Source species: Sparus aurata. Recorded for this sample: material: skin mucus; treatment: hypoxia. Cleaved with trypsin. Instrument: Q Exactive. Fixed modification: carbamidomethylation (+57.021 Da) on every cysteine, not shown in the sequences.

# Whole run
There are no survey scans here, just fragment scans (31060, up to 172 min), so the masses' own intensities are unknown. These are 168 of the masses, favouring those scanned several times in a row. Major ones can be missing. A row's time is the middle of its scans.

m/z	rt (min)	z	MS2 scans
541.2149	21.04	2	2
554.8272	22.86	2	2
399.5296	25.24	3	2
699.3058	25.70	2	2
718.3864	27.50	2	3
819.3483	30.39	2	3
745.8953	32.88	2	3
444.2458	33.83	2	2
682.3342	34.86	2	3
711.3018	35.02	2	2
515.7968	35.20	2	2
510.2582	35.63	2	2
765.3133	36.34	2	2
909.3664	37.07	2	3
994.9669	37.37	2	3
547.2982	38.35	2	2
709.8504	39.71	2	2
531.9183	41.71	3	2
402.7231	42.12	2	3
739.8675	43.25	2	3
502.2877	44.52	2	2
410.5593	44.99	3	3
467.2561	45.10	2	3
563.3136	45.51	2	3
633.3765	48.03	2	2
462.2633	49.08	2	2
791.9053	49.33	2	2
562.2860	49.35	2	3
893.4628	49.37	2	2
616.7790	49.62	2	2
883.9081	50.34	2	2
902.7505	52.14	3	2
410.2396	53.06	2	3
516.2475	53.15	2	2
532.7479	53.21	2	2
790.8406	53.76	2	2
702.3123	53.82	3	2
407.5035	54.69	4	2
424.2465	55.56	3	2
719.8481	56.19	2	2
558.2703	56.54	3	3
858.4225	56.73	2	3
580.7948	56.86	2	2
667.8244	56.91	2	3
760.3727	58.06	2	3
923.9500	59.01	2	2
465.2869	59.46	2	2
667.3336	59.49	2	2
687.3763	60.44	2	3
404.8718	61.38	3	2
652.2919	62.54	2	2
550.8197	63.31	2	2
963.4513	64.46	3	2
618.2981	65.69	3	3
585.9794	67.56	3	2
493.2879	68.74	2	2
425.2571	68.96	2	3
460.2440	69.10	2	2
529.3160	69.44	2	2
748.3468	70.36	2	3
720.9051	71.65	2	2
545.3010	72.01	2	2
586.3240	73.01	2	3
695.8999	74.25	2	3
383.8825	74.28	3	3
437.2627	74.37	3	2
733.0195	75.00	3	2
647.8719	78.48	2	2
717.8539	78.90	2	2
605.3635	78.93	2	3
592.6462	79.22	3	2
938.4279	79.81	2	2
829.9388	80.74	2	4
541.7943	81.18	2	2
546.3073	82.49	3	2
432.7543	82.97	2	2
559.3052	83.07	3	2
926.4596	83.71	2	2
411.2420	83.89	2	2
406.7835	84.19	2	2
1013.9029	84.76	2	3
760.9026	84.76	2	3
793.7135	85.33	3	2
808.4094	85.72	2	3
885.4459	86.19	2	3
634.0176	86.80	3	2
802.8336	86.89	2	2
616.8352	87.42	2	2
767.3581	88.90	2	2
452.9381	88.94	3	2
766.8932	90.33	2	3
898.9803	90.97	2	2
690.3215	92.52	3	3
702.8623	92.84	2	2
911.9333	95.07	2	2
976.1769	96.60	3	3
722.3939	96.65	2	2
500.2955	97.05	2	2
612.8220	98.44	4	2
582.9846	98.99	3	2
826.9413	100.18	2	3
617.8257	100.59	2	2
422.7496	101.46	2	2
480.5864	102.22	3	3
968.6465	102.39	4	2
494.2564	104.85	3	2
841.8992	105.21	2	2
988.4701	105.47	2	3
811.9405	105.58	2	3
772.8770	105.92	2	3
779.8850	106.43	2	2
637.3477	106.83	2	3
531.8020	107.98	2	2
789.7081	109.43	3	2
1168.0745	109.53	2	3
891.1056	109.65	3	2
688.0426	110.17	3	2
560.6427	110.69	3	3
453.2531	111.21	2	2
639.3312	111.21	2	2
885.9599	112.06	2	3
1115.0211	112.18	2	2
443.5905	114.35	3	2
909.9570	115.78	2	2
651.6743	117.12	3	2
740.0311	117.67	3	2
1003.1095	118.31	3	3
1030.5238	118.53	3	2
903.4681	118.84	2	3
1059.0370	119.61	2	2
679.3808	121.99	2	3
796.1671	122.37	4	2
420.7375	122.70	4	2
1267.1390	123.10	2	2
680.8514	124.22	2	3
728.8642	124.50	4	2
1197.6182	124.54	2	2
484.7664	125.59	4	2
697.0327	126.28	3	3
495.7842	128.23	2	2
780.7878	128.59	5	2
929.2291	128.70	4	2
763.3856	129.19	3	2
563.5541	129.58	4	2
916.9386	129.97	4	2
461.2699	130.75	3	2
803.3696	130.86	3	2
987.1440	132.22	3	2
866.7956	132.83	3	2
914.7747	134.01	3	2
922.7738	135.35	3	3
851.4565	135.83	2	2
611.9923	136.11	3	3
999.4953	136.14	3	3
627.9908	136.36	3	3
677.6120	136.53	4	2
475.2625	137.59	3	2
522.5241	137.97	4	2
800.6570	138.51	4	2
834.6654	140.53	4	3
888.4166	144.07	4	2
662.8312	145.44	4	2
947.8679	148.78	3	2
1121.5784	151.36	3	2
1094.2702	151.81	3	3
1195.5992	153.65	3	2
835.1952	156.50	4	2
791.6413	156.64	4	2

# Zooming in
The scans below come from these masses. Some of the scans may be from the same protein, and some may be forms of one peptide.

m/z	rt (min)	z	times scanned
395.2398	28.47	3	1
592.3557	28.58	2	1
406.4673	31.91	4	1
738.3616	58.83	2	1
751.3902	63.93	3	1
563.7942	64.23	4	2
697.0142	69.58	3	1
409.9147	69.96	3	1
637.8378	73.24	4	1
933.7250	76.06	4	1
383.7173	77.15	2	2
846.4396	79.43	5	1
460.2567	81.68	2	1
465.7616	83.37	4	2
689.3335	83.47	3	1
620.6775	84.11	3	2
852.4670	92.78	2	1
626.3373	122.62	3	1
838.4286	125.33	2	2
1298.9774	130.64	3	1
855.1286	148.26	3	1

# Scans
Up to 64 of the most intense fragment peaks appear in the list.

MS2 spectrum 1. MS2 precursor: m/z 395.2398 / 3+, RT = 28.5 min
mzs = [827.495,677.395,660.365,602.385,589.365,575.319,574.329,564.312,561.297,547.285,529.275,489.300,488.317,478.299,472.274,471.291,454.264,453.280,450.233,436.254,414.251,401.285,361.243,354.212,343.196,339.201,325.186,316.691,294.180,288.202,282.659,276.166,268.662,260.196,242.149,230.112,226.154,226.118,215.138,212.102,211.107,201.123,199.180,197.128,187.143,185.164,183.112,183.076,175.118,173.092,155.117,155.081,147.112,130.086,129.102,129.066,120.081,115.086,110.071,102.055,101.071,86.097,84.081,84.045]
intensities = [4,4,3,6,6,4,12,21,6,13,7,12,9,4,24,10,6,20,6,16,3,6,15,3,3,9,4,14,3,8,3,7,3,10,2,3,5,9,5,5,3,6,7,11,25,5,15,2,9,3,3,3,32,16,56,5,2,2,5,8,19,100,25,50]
Candidates, best first:
1) EVKPQIQTLK [0.99]
Protein: Proteasome activator complex subunit 1 (PSME1, A0A671VJZ2)
Ion assignments:
imm. L/I: 86.097
y1-H2O: 129.102
imm. E-H2O: 84.045
y1: 147.112
internal TL-CO: 187.143
imm. K-NH3: 84.081
y4-NH3: 472.274
b5-H2O: 564.312
internal VKPQ: 453.280
imm. Q: 101.071
y1-NH3: 130.086
b4-H2O: 436.254
y3: 361.243
y4: 489.300
internal TL-H2O: 197.128
y2: 260.196
y4-H2O: 471.291
b3-H2O: 339.201
internal PQ: 226.118
a1: 102.055
y5: 602.385
a2: 201.123
b4: 454.264
internal QT-H2O: 212.102
internal TL: 215.138
internal KP: 226.154
y8²⁺: 478.299
internal IQT-H2O: 325.186
b6-H2O: 677.395
y7: 827.495
internal IQT: 343.196
internal QT: 230.112
b2-H2O: 211.107
internal KPQ: 354.212
b5-H2O²⁺: 282.659
y7²⁺: 414.251
internal QI: 242.149

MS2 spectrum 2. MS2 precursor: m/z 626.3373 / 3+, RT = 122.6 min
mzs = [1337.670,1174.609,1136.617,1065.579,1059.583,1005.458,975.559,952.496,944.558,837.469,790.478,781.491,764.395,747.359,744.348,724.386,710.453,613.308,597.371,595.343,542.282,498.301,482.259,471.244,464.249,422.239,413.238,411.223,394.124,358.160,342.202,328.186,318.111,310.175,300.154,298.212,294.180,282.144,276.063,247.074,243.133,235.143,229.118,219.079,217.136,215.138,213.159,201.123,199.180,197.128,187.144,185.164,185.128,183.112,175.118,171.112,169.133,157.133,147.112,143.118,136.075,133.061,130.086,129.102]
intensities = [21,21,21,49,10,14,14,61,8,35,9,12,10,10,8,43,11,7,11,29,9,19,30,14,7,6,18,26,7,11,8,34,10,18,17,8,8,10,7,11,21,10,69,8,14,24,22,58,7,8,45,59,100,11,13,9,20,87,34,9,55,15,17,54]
Candidates, best first:
1) IVDIVYDDYALVHTIK [0.99]
Protein: Prostaglandin D2 synthase b, tandem duplicate 1 (ptgdsb.1, A0A671WD66)
Ion assignments:
a2: 185.164
imm. Y: 136.075
y1-H2O: 129.102
y1: 147.112
b3: 328.186
b2: 213.159
y11: 1337.670
y10: 1174.609
y4: 498.301
b3-H2O: 310.175
y1-NH3: 130.086
y7: 781.491
y6: 710.453
y5: 597.371
y9: 1059.583
y8: 944.558
internal YDD: 394.124
Likely interfering peptide: LALDIEIATYK (2+, m/z 625.36): b2 185.128, b3 298.212, y3 411.223, b4 413.238, y4 482.259, y5 595.343, y6 724.386, y7 837.469, y8 952.496, y9 1065.579, y10 1136.617

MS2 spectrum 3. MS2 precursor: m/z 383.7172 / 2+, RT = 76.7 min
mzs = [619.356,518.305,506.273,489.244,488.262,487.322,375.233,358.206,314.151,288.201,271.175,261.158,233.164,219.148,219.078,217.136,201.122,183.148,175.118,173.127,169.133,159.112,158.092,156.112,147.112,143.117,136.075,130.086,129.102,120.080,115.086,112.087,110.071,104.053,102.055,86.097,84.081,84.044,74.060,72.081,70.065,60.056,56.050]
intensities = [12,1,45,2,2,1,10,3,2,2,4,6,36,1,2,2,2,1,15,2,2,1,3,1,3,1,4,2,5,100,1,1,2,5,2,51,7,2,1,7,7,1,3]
Candidates, best first:
1) TVAHPNK [0.85]
2) anything else [0.15]
Protein: Tumor necrosis factor receptor superfamily member 26-like (LOC115597149, A0A671WJP3)
Ion assignments:
b5: 506.273
imm. P: 70.065
imm. K-NH3: 84.081
imm. V: 72.081
y1-H2O: 129.102
y1: 147.112
y3: 358.206
b2: 201.122
y1-NH3: 130.086
imm. H: 110.071
a2: 173.127
b5-H2O: 488.262
a1: 74.060

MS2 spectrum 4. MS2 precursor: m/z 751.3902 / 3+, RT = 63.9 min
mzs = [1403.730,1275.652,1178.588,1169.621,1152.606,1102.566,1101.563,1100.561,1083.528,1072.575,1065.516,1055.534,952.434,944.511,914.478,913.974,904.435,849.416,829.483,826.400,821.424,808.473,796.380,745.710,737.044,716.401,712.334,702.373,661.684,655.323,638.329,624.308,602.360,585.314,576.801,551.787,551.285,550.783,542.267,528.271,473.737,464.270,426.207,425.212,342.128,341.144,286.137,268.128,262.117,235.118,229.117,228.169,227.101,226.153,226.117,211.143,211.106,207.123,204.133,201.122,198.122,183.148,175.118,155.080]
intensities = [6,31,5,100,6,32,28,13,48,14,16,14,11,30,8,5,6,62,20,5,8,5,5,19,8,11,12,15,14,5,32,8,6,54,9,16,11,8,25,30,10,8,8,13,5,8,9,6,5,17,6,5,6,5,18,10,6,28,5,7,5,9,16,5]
Candidates, best first:
1) GPDRPTPQPHPQDLNSLVQR [0.99]
Protein: PDZ and LIM domain 5b (PDLIM5, A0A671XU18)
Ion assignments:
y10: 1169.621
b8: 849.416
y10²⁺: 585.314
b10: 1083.528
y8: 944.511
y9-NH3²⁺: 528.271
internal PH-CO: 207.123
b10²⁺: 542.267
y7: 829.483
precursor-NH3³⁺: 745.710
internal PQ: 226.117
internal PH: 235.118
b10-H2O: 1065.516
y1: 175.118
y12²⁺: 702.373
y9-NH3: 1055.534
y9: 1072.575
y17³⁺: 661.684
b8²⁺: 425.212
b13²⁺: 712.334
y6: 716.401
b9²⁺: 473.737
y10-NH3²⁺: 576.801
a8: 821.424
internal PQD: 341.144
y16²⁺ iso1: 914.478
b4: 426.207
b6: 624.308
internal SL: 201.122
y5: 602.360
internal DL: 229.117
y12: 1403.730
internal PQ-CO: 198.122
y16²⁺: 913.974
b2: 155.080

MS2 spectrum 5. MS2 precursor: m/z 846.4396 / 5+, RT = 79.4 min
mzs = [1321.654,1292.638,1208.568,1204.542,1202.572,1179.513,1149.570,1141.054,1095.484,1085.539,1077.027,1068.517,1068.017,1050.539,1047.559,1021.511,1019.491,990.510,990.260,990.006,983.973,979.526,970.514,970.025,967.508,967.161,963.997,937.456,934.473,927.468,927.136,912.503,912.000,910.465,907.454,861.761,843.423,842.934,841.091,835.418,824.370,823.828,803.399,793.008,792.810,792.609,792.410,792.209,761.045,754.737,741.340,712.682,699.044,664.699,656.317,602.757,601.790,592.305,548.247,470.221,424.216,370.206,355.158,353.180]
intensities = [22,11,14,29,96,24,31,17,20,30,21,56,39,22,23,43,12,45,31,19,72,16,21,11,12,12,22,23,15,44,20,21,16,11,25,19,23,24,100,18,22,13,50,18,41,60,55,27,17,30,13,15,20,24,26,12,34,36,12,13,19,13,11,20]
Candidates, best first:
1) DGVPKDEPQEIIKPVPITHPAPSSTYTKPSSQPNPAYNK [0.90]
Protein: PDZ and LIM domain 5b (PDLIM5, A0A671XU18)
Ion assignments:
y11: 1202.572
y18²⁺: 983.973
y36⁵⁺ iso2: 792.609
y20²⁺ iso1: 1068.517
y36⁵⁺ iso1: 792.410
y7: 803.399
y26³⁺ iso1: 927.468
y36⁵⁺ iso3: 792.810
y20²⁺: 1068.017
y5: 592.305
y11²⁺: 601.790
b21³⁺: 754.737
y36⁵⁺: 792.209
y18³⁺: 656.317
b19²⁺: 1047.559
b12: 1321.654
b18-NH3²⁺: 970.514
internal PAPS: 353.180
b10: 1095.484
y26³⁺: 927.136
y3: 424.216
y24³⁺: 861.761
b11: 1208.568
internal PKDE: 470.221
b7: 741.340
y19²⁺: 1019.491
b10²⁺: 548.247
b18-H2O²⁺: 970.025
internal EPQ: 355.158

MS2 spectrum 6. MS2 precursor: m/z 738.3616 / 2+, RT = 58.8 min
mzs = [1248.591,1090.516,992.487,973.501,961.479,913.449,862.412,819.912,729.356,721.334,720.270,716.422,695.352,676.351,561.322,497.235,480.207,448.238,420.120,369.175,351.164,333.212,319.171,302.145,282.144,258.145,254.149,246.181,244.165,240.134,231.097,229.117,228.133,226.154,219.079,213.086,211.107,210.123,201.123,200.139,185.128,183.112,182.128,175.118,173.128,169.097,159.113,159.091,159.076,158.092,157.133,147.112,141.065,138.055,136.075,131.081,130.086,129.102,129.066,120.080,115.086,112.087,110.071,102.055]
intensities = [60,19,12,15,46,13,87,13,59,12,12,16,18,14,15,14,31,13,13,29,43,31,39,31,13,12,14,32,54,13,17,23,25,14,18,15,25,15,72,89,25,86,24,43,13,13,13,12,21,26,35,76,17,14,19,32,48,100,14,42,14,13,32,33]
Candidates, best first:
1) QVGTEVGEDIDSVK [0.99]
Protein: Coiled-coil domain-containing protein 22 (CCDC22, A0A671VSZ0)
Ion assignments:
y1-H2O: 129.102
a2: 200.139
y8: 862.412
y1: 147.112
y12: 1248.591
precursor-H2O²⁺: 729.356
y1-NH3: 130.086
y9: 961.479
imm. E: 102.055
y2: 246.181
y3: 333.212
b4-NH3: 369.175
b2-NH3: 211.107
b2: 228.133
y10: 1090.516
b2-H2O: 210.123
y5: 561.322
b5-H2O: 497.235
y6: 676.351
y4: 448.238
internal VGT-H2O: 240.134
internal VGT: 258.145

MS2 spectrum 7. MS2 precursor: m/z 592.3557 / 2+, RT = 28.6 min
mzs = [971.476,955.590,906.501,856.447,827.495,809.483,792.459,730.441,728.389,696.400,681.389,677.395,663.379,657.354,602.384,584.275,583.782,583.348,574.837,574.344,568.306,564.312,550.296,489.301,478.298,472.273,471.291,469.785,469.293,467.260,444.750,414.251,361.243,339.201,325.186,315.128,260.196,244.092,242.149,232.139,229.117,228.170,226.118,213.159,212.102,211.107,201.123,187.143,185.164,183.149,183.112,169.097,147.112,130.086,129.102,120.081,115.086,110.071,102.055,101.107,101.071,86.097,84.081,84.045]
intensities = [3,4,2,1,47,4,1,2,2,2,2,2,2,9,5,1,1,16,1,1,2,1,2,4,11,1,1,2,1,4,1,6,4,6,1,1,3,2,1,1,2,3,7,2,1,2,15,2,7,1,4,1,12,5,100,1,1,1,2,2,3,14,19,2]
Same neutral mass as scan 1, in a different charge state and at about the same time. The peaks in common include scan 1's y1, y2, y3, y4, y5, y7, y7²⁺ and y8²⁺.
Candidates, best first:
1) EVKPQIQTLK [0.99]
Protein: Proteasome activator complex subunit 1 (PSME1, A0A671VJZ2)
Ion assignments:
y1-H2O: 129.102
y7: 827.495
imm. K-NH3: 84.081
precursor-H2O²⁺: 583.348
a2: 201.123
imm. L/I: 86.097
y1: 147.112
y8²⁺: 478.298
internal PQ: 226.118
b3-H2O: 339.201
y7²⁺: 414.251
y1-NH3: 130.086
y5: 602.384
internal PQIQ: 467.260
y8: 955.590
y7-H2O: 809.483
y4: 489.301
y3: 361.243
y2: 260.196
internal VK: 228.170
imm. Q: 101.071
internal PQIQT: 568.306
y8-NH3²⁺: 469.785
y6: 730.441
b2: 229.117
internal PQIQTL: 681.389
imm. E-H2O: 84.045
b6-H2O: 677.395
b8-H2O: 906.501
imm. K: 101.107
b2-H2O: 211.107
a1: 102.055
y8-H2O²⁺: 469.293
y4-H2O: 471.291
b5-H2O: 564.312
y4-NH3: 472.273
internal QI: 242.149

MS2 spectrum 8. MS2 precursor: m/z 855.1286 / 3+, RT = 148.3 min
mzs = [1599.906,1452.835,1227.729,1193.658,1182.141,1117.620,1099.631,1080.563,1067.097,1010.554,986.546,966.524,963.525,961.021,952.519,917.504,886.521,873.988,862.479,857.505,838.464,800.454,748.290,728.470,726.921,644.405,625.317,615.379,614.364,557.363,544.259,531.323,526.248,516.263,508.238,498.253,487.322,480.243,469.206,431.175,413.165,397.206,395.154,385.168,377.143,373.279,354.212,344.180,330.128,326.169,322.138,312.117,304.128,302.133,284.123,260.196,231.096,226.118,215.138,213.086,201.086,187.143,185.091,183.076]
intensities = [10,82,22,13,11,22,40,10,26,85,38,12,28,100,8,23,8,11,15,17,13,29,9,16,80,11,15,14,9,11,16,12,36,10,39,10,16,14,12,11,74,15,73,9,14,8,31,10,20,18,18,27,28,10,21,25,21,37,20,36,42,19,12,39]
Candidates, best first:
1) EAETLVSSFFPQKIEELQNLLK [0.99]
Protein: Proteasome activator complex subunit 1 (PSME1, A0A671VJZ2)
Ion assignments:
y16²⁺: 961.021
y17²⁺: 1010.554
y12: 1452.835
y12²⁺: 726.921
b4-H2O: 413.165
b2: 201.086
y9: 1099.631
b2-H2O: 183.076
y8: 986.546
internal PQ: 226.118
internal ET-H2O: 213.086
b5-H2O: 526.248
internal PQK: 354.212
y13²⁺: 800.454
internal SSF-H2O: 304.128
b3-H2O: 312.117
y18²⁺: 1067.097
y2: 260.196
y15²⁺: 917.504
y10: 1227.729
y19²⁺: 1117.620
internal ET: 231.096
b3: 330.128
internal TL: 215.138
y3²⁺: 187.143
internal SSF: 322.138
internal ETL-H2O: 326.169
y7: 857.505
y4: 487.322
y6: 728.470
b5: 544.259
b6-H2O: 625.317
y5: 615.379
internal SSFF: 469.206
b4: 431.175
y14²⁺: 873.988
y20²⁺: 1182.141
a3: 302.133
y13: 1599.906
internal ETL: 344.180
a5: 516.263
y10²⁺: 614.364
y3: 373.279

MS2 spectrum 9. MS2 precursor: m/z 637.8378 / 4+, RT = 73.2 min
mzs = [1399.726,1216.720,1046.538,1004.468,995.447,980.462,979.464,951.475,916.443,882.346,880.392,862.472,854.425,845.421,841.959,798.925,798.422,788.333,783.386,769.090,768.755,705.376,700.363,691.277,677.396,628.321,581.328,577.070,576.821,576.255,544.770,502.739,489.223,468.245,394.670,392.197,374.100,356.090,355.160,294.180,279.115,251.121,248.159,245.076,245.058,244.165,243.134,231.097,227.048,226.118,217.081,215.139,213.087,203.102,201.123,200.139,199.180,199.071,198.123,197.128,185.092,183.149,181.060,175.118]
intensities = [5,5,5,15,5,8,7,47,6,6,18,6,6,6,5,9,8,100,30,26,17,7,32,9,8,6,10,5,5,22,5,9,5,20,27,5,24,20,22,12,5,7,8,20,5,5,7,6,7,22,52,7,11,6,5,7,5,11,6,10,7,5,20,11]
Candidates, best first:
1) DEPQEIIKPVPITHPAPSSTYTK [0.90]
Protein: PDZ and LIM domain 5b (PDLIM5, A0A671XU18)
Ion assignments:
a2: 217.081
y9: 951.475
y13²⁺: 700.363
y7: 783.386
y21³⁺ iso1: 769.090
internal EPQ: 355.160
b8-H2O²⁺: 468.245
b2: 245.076
y21³⁺: 768.755
internal PVP: 294.180
internal PQEII: 581.328
y15²⁺ iso1: 798.925
y15²⁺: 798.422
y2: 248.159
y8: 854.425
y16²⁺: 862.472
y10²⁺: 544.770
y7²⁺: 392.197
y21⁴⁺: 576.821
y21⁴⁺ iso1: 577.070
y13: 1399.726

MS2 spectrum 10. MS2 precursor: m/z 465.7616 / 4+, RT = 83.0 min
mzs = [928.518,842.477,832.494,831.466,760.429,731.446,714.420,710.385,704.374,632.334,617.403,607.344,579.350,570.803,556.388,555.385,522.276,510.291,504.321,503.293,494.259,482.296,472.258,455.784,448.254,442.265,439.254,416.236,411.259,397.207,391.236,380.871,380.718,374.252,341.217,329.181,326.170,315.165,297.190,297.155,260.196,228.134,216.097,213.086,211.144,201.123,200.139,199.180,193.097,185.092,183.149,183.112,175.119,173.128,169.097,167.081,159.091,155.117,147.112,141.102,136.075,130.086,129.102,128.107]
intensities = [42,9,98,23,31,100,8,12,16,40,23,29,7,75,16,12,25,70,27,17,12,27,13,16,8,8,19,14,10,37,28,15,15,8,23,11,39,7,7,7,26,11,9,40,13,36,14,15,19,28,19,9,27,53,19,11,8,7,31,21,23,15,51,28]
Candidates, best first:
1) APLDIPIPDPAKEEAKR [0.99]
Protein: Proteasome activator complex subunit 1 (PSME1, A0A671VJZ2)
Ion assignments:
y10²⁺: 570.803
b5: 510.291
y8: 928.518
y5: 632.334
internal PLD: 326.170
b4: 397.207
y6: 760.429
b6: 607.344
a5: 482.296
y1: 175.119
y9²⁺: 522.276
y7: 831.466
a2: 141.102
b2: 169.097
internal PLDI: 439.254
y4: 503.293
y6²⁺: 380.718
y10³⁺: 380.871
y7²⁺: 416.236
internal AKE: 329.181
y3: 374.252
internal PAK: 297.190
a6: 579.350

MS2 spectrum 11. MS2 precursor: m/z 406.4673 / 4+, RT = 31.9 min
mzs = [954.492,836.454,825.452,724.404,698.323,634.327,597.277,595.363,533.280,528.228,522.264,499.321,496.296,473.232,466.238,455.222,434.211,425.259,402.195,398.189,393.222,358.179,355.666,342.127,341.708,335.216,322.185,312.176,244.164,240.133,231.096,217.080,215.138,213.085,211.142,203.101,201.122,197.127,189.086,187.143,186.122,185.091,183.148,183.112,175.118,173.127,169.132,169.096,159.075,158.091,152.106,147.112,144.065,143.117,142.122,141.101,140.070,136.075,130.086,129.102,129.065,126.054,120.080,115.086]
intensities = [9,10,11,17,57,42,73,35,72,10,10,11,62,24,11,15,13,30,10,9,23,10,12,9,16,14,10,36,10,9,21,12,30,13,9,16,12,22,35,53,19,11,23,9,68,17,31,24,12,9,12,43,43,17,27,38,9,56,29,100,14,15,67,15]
Candidates, best first:
1) DTGKAPVETEVAIHR [0.99]
Protein: Small ribosomal subunit protein uS10 (RPS20, A0A671TXT6)
Ion assignments:
y1: 175.118
y4: 496.296
y2: 312.176
y5: 595.363
a2: 189.086
y3: 425.259
b5: 473.232
y6: 724.404
b5-H2O: 455.222
b2: 217.080
y7: 825.452
b4: 402.195
internal AIH: 322.185
y8: 954.492
y1-NH3: 158.091

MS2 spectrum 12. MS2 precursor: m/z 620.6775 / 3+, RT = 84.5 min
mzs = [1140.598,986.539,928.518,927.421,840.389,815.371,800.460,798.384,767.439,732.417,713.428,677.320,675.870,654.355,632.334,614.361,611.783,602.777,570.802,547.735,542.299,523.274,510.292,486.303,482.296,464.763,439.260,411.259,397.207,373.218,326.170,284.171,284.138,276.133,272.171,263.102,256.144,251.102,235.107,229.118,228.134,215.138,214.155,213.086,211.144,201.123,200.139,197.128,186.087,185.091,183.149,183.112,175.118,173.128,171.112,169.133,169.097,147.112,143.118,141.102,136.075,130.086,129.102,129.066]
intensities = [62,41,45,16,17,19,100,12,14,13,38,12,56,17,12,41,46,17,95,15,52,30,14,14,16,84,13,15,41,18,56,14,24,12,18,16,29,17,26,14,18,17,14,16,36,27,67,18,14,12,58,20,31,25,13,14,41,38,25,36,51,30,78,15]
The same neutral mass as scan 10, at another charge, but 2 min later. Recurring here: that scan's b2, b4, b5, y1, y5, y8 and y10²⁺.
Candidates, best first:
1) APLDIPIPDPAKEEAKR [0.90]
Protein: Proteasome activator complex subunit 1 (PSME1, A0A671VJZ2)
Ion assignments:
y10²⁺: 570.802
y8²⁺: 464.763
y10: 1140.598
internal PLD: 326.170
y12²⁺: 675.870
y8: 928.518
b4: 397.207
b2: 169.097
a2: 141.102
y1: 175.118
a5: 482.296
b5: 510.292
y13²⁺: 732.417
y5: 632.334

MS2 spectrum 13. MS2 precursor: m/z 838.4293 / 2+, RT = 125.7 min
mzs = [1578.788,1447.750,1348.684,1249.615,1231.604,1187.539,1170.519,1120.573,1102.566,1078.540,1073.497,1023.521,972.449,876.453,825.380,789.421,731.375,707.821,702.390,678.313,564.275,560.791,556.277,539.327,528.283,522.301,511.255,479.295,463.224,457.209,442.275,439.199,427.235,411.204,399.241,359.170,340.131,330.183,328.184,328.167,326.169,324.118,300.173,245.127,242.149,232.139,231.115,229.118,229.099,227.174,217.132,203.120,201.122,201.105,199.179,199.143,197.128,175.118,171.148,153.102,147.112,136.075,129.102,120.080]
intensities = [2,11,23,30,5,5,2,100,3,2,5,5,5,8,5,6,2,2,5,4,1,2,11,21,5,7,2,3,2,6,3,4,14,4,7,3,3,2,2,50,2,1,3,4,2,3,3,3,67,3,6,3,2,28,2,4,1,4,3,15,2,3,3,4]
Candidates, best first: no confident match
Some peaks fit a peptide that may have been co-isolated: EDPFNTFFNTGSSGR (2+, m/z 838.37): y1 175.118, y2 232.139, y5 463.224, y6 564.275, y7 678.313, y8 825.380, y9 972.449, y10 1073.497, y11 1187.539

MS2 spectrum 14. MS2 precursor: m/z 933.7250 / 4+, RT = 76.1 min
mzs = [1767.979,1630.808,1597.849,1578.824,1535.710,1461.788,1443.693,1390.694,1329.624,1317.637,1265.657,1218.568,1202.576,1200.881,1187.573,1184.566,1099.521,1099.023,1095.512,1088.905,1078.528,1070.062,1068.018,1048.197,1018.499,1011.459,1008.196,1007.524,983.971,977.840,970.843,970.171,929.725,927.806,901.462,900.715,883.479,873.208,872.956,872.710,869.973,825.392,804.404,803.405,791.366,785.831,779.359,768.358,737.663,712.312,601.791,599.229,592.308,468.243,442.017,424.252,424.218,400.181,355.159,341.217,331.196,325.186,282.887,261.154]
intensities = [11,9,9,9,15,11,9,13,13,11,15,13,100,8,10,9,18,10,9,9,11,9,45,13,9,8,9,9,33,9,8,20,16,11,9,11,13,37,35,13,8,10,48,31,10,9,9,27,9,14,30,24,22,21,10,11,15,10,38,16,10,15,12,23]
Compared with scan 5, the neutral mass is about 496.29 Da lighter. Recurring here: scan 5's y3, y5, y7, y11, y11²⁺, y18²⁺ and y20²⁺.
Candidates, best first:
1) DEPQEIIKPVPITHPAPSSTYTKPSSQPNPAYNK [0.90]
Protein: PDZ and LIM domain 5b (PDLIM5, A0A671XU18)
Ion assignments:
y11: 1202.576
y20²⁺: 1068.018
internal EPQ: 355.159
y32⁴⁺ iso2: 873.208
y32⁴⁺ iso1: 872.956
y18²⁺: 983.971
y7: 803.405
y11²⁺: 601.791
b5: 599.229
y2: 261.154
y5: 592.308
b8-H2O²⁺: 468.243
b23²⁺: 1265.657
y3: 424.218
b6: 712.312
b16²⁺: 883.479
y32⁴⁺: 872.710
b7: 825.392
internal PSSQ: 400.181
y11-H2O: 1184.566
b14: 1597.849
y9: 1018.499
y28³⁺: 1007.524

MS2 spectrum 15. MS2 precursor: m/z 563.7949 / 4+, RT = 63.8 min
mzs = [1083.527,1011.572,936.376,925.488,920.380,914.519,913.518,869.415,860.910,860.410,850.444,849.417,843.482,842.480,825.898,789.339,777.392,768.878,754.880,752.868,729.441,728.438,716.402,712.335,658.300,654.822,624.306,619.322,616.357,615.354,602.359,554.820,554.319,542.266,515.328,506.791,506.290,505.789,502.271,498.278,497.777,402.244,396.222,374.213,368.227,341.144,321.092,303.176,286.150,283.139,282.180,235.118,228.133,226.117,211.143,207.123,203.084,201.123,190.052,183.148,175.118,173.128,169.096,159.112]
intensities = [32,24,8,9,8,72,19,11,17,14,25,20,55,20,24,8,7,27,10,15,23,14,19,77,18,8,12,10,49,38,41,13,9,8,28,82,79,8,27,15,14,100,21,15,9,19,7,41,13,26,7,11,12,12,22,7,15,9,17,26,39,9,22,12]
Same neutral mass as scan 4, at another charge and at about the same time. Shared peaks include scan 4's b6, b8, b10, b10²⁺, b13²⁺, y1, y5 and y6.
Candidates, best first:
1) GPDRPTPQPHPQDLNSLVQR [0.99]
Protein: PDZ and LIM domain 5b (PDLIM5, A0A671XU18)
Ion assignments:
y3: 402.244
b13²⁺: 712.335
y5: 602.359
y2: 303.176
y1: 175.118
b10: 1083.527
y4: 515.328
b14²⁺: 768.878
b15²⁺: 825.898
b8: 849.417
internal PQD: 341.144
y6: 716.402
b16-H2O²⁺ iso1: 860.910
b16-H2O²⁺: 860.410
y2-NH3: 286.150
b6: 624.306
b16²⁺: 869.415
b10²⁺: 542.266
b12²⁺: 654.822

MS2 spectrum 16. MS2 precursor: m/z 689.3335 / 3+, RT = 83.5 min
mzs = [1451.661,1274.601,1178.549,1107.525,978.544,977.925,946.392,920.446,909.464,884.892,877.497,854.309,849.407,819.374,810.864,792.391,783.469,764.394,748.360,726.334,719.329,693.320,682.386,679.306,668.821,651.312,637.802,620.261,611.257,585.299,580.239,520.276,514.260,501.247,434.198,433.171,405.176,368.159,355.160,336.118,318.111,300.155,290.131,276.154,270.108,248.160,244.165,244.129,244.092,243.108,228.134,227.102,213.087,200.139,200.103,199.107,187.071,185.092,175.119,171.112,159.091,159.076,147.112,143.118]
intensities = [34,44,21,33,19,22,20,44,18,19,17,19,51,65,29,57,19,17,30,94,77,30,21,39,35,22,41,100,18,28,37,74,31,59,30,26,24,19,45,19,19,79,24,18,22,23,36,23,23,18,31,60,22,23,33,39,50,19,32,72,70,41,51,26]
Candidates, best first:
1) LPDGYFVPEQATYAHETK [0.99]
Protein: a variant or close relative of Sushi domain-containing protein (A0A671UK80)
Ion assignments:
b7: 792.391
y7: 849.407
y1: 147.112
y11: 1274.601
y8: 920.446
y11²⁺: 637.802
y4: 514.260
y6: 748.360
b6: 693.320
y5: 585.299
y2: 248.160
a7: 764.394

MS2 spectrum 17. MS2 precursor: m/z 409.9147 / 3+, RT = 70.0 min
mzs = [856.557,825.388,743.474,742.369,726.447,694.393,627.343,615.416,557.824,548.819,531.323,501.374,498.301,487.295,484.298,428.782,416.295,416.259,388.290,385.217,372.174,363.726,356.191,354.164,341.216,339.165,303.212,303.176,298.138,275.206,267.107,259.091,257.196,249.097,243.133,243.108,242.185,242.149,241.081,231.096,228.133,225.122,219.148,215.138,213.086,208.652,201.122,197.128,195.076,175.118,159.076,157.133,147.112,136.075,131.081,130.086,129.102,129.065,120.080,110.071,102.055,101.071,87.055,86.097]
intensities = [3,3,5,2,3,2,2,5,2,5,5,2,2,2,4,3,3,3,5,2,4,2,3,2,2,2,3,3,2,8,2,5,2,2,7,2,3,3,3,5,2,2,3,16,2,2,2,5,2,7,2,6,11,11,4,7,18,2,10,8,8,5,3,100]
Candidates, best first:
1) IEELQNLLKK [0.99]
Protein: Proteasome activator complex subunit 1 (PSME1, A0A671VJZ2)
Ion assignments:
imm. L/I: 86.097
y1-H2O: 129.102
a2: 215.138
y1: 147.112
y2: 275.206
imm. E: 102.055
b2: 243.133
y1-NH3: 130.086
imm. Q: 101.071
internal EE-CO: 231.096
y5: 615.416
internal EE: 259.091
y9-H2O²⁺: 548.819
y3: 388.290
y6: 743.474
b3: 372.174
y8-H2O²⁺: 484.298
y6-NH3: 726.447
y7: 856.557
internal EE-H2O: 241.081
y7²⁺: 428.782
internal LQN: 356.191
internal LK: 242.185
imm. N: 87.055
internal LQ: 242.149
y4: 501.374
y9²⁺: 557.824
internal NL: 228.133
b2-H2O: 225.122
y6-NH3²⁺: 363.726
y2-H2O: 257.196
internal QN: 243.108
b3-H2O: 354.164
internal NLL: 341.216

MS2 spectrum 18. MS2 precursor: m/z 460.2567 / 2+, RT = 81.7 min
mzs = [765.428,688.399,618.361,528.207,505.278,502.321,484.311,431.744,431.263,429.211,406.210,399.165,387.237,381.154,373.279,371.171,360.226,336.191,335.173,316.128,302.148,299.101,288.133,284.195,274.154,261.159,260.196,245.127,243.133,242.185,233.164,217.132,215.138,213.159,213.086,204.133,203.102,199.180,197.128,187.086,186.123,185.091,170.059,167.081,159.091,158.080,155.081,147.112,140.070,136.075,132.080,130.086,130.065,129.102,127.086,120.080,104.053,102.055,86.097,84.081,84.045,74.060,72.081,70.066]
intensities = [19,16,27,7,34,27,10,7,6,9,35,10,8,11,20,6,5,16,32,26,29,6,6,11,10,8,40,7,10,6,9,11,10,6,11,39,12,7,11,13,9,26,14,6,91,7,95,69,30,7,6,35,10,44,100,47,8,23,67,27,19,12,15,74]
Candidates, best first:
1) GPFLVAMGK [0.99]
Protein: PDZ and LIM domain 5b (PDLIM5, A0A671XU18)
Ion assignments:
a2: 127.086
b2: 155.081
imm. P: 70.066
y1: 147.112
imm. L/I: 86.097
imm. F: 120.080
y1-H2O: 129.102
y2: 204.133
y1-NH3: 130.086
y4: 406.210
y5: 505.278
y3: 335.173
b3: 302.148
imm. K-NH3: 84.081
y6: 618.361
y7: 765.428
imm. V: 72.081
internal LVA: 284.195
internal PF-CO: 217.132
a3: 274.154
internal FL-CO: 233.164
y2-H2O: 186.123
internal FL: 261.159
imm. M: 104.053
internal PF: 245.127
y8²⁺: 431.744
internal LV: 213.159
internal FLVA: 431.263
internal FLV: 360.226

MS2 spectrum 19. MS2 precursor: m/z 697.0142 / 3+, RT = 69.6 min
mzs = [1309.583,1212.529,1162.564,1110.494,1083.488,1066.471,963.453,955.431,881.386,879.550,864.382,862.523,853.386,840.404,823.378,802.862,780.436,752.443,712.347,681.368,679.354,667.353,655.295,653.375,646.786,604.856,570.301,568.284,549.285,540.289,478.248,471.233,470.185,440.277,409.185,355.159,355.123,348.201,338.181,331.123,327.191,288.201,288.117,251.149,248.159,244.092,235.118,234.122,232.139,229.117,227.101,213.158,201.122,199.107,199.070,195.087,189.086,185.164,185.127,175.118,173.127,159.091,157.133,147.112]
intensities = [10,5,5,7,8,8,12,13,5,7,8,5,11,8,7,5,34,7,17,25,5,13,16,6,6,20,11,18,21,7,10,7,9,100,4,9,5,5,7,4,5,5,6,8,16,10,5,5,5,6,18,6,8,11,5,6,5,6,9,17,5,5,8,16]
Candidates, best first:
1) LPHGYIVPEQDQYATETK [0.99]
Protein: Sushi domain-containing protein (A0A671UK80)
Ion assignments:
b7: 780.436
b6: 681.368
y5: 549.285
b5: 568.284
y6: 712.347
y11²⁺: 655.295
y2: 248.159
y1: 147.112
y8: 955.431
internal PHGYIV: 667.353
b17-NH3²⁺: 963.453
y4: 478.248
y11: 1309.583
internal PEQD: 470.185
internal PEQ: 355.159
y9: 1083.488
y7: 840.404
y9-NH3: 1066.471
y7-NH3: 823.378
internal HGYI: 471.233
a7: 752.443
a5: 540.289
a6: 653.375
y11-NH3²⁺: 646.786
b3: 348.201
y10: 1212.529

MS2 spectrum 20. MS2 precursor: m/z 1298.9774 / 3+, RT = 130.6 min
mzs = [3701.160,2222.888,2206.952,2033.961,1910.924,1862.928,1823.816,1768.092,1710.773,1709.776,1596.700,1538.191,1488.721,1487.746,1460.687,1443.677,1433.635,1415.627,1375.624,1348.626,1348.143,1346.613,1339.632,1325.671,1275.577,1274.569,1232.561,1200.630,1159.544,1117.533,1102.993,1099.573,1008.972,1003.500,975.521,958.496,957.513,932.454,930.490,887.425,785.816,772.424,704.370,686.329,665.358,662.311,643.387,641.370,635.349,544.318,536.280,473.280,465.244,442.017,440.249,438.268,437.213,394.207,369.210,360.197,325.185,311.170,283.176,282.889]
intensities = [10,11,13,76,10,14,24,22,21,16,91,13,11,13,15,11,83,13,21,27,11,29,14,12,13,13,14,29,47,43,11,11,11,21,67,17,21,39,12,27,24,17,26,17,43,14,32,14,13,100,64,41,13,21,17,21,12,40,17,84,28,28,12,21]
Candidates, best first:
1) VTAPAPQPNVPQPSVYNTPINLYSNDNACEVALGQR [0.99]
Protein: PDZ and LIM domain 5b (PDLIM5, A0A671XU18)
Ion assignments:
y5: 544.318
y14: 1596.700
y3: 360.197
y13: 1433.635
y18: 2033.961
b10: 975.521
internal PQPNV: 536.280
y10: 1117.533
b7: 665.358
y4: 473.280
internal PAPQ: 394.207
y8: 932.454
y6: 643.387
y12: 1346.613
b12: 1200.630
internal VPQ: 325.185
internal PNV: 311.170
y16: 1823.816
internal PINL: 438.268
y15 iso1: 1710.773
b10-H2O: 957.513
y9: 1003.500
b4: 369.210
b10-NH3: 958.496
y7: 772.424
b5: 440.249
y15: 1709.776
y26²⁺: 1460.687
y11: 1232.561
internal PSVYNT: 662.311
y24-NH3²⁺: 1339.632
y13-H2O: 1415.627
internal PQPN: 437.213
y24²⁺: 1348.143
y18-NH3²⁺: 1008.972

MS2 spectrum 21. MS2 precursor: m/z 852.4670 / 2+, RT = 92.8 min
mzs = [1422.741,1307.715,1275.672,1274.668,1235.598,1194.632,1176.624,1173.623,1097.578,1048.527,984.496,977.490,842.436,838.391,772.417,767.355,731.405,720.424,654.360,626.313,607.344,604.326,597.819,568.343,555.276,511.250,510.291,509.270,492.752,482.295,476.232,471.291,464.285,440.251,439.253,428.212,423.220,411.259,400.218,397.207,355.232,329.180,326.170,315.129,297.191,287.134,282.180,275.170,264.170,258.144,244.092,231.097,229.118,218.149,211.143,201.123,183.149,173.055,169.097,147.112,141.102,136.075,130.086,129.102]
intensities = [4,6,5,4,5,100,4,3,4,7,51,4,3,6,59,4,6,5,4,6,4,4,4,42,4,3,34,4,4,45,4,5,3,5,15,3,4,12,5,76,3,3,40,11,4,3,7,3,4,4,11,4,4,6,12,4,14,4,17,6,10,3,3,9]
Relative to scan 12, this peptide measures about 156.09 Da lighter. Recurring here: scan 12's b2, b4 and b5. Shifted by that mass, divided by the ion's charge: that scan's y5 to 476.232 (y4 here), y8 to 772.417 (y7 here), y10 to 984.496 (y9 here), y10²⁺ to 492.752 (y9²⁺ here), y12²⁺ to 597.819 (y11²⁺ here).
Candidates, best first:
1) APLDIPIPDPAKEEAK [0.99]
Protein: Proteasome activator complex subunit 1 (PSME1, A0A671VJZ2)
Ion assignments:
y11: 1194.632
b4: 397.207
y7: 772.417
y9: 984.496
a5: 482.295
internal PLD: 326.170
b5: 510.291
b2: 169.097
internal PLDI: 439.253
internal PL-CO: 183.149
internal PL: 211.143
a2: 141.102
y1-H2O: 129.102
b3: 282.180
y12: 1307.715
y1: 147.112
y2: 218.149
internal PAKEEA: 626.313
b7: 720.424
internal PDPAK: 509.270
y11²⁺: 597.819
y9²⁺: 492.752
y2-NH3: 201.123
internal PAK: 297.191
y13: 1422.741
internal PAKEE: 555.276
internal KE: 258.144
y5: 604.326
b6: 607.344
y12²⁺: 654.360
y10: 1097.578
internal PIPD: 423.220
y4: 476.232
internal LD: 229.118
b3-H2O: 264.170
y11-H2O: 1176.624
y1-NH3: 130.086
y3-H2O: 329.180

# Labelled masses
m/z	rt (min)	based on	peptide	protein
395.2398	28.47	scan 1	EVKPQIQTLK	PSME1
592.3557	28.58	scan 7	EVKPQIQTLK	PSME1
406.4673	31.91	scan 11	DTGKAPVETEVAIHR	RPS20
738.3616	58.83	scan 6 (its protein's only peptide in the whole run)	QVGTEVGEDIDSVK	CCDC22 (rests on one peptide)
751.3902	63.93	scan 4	GPDRPTPQPHPQDLNSLVQR	PDLIM5
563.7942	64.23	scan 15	GPDRPTPQPHPQDLNSLVQR	PDLIM5
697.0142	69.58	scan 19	LPHGYIVPEQDQYATETK	Sushi domain-containing protein (A0A671UK80)
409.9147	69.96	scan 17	IEELQNLLKK	PSME1
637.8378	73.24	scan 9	DEPQEIIKPVPITHPAPSSTYTK	PDLIM5
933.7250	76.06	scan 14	DEPQEIIKPVPITHPAPSSTYTKPSSQPNPAYNK	PDLIM5
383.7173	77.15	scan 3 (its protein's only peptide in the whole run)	TVAHPNK	Tumor necrosis factor receptor superfamily member 26-like (A0A671WJP3) (rests on one peptide)
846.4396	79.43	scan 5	DGVPKDEPQEIIKPVPITHPAPSSTYTKPSSQPNPAYNK	PDLIM5
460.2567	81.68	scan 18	GPFLVAMGK	PDLIM5
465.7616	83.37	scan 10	APLDIPIPDPAKEEAKR	PSME1
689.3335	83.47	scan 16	LPDGYFVPEQATYAHETK	a variant or close relative of Sushi domain-containing protein (A0A671UK80)
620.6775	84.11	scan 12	APLDIPIPDPAKEEAKR	PSME1
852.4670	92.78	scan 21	APLDIPIPDPAKEEAK	PSME1
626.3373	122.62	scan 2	IVDIVYDDYALVHTIK	ptgdsb.1
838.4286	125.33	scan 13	unlabelled	-
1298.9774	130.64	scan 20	VTAPAPQPNVPQPSVYNTPINLYSNDNACEVALGQR	PDLIM5
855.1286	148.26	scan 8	EAETLVSSFFPQKIEELQNLLK	PSME1

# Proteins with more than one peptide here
- Scans 1, 7, 8, 10, 12, 17 and 21: 5 peptides of Proteasome activator complex subunit 1 (PSME1, A0A671VJZ2). These scans cover residues 24-46, 58-74 and 117-126 of its 250 residues.
- Scans 4, 5, 9, 14, 15, 18 and 20: 6 peptides of PDZ and LIM domain 5b (PDLIM5, A0A671XU18). These scans cover residues 91-129, 217-252, 403-422 and 444-452 of its 628 residues.
- Scans 16 and 19: 2 peptides of Sushi domain-containing protein (A0A671UK80) or of its close relatives.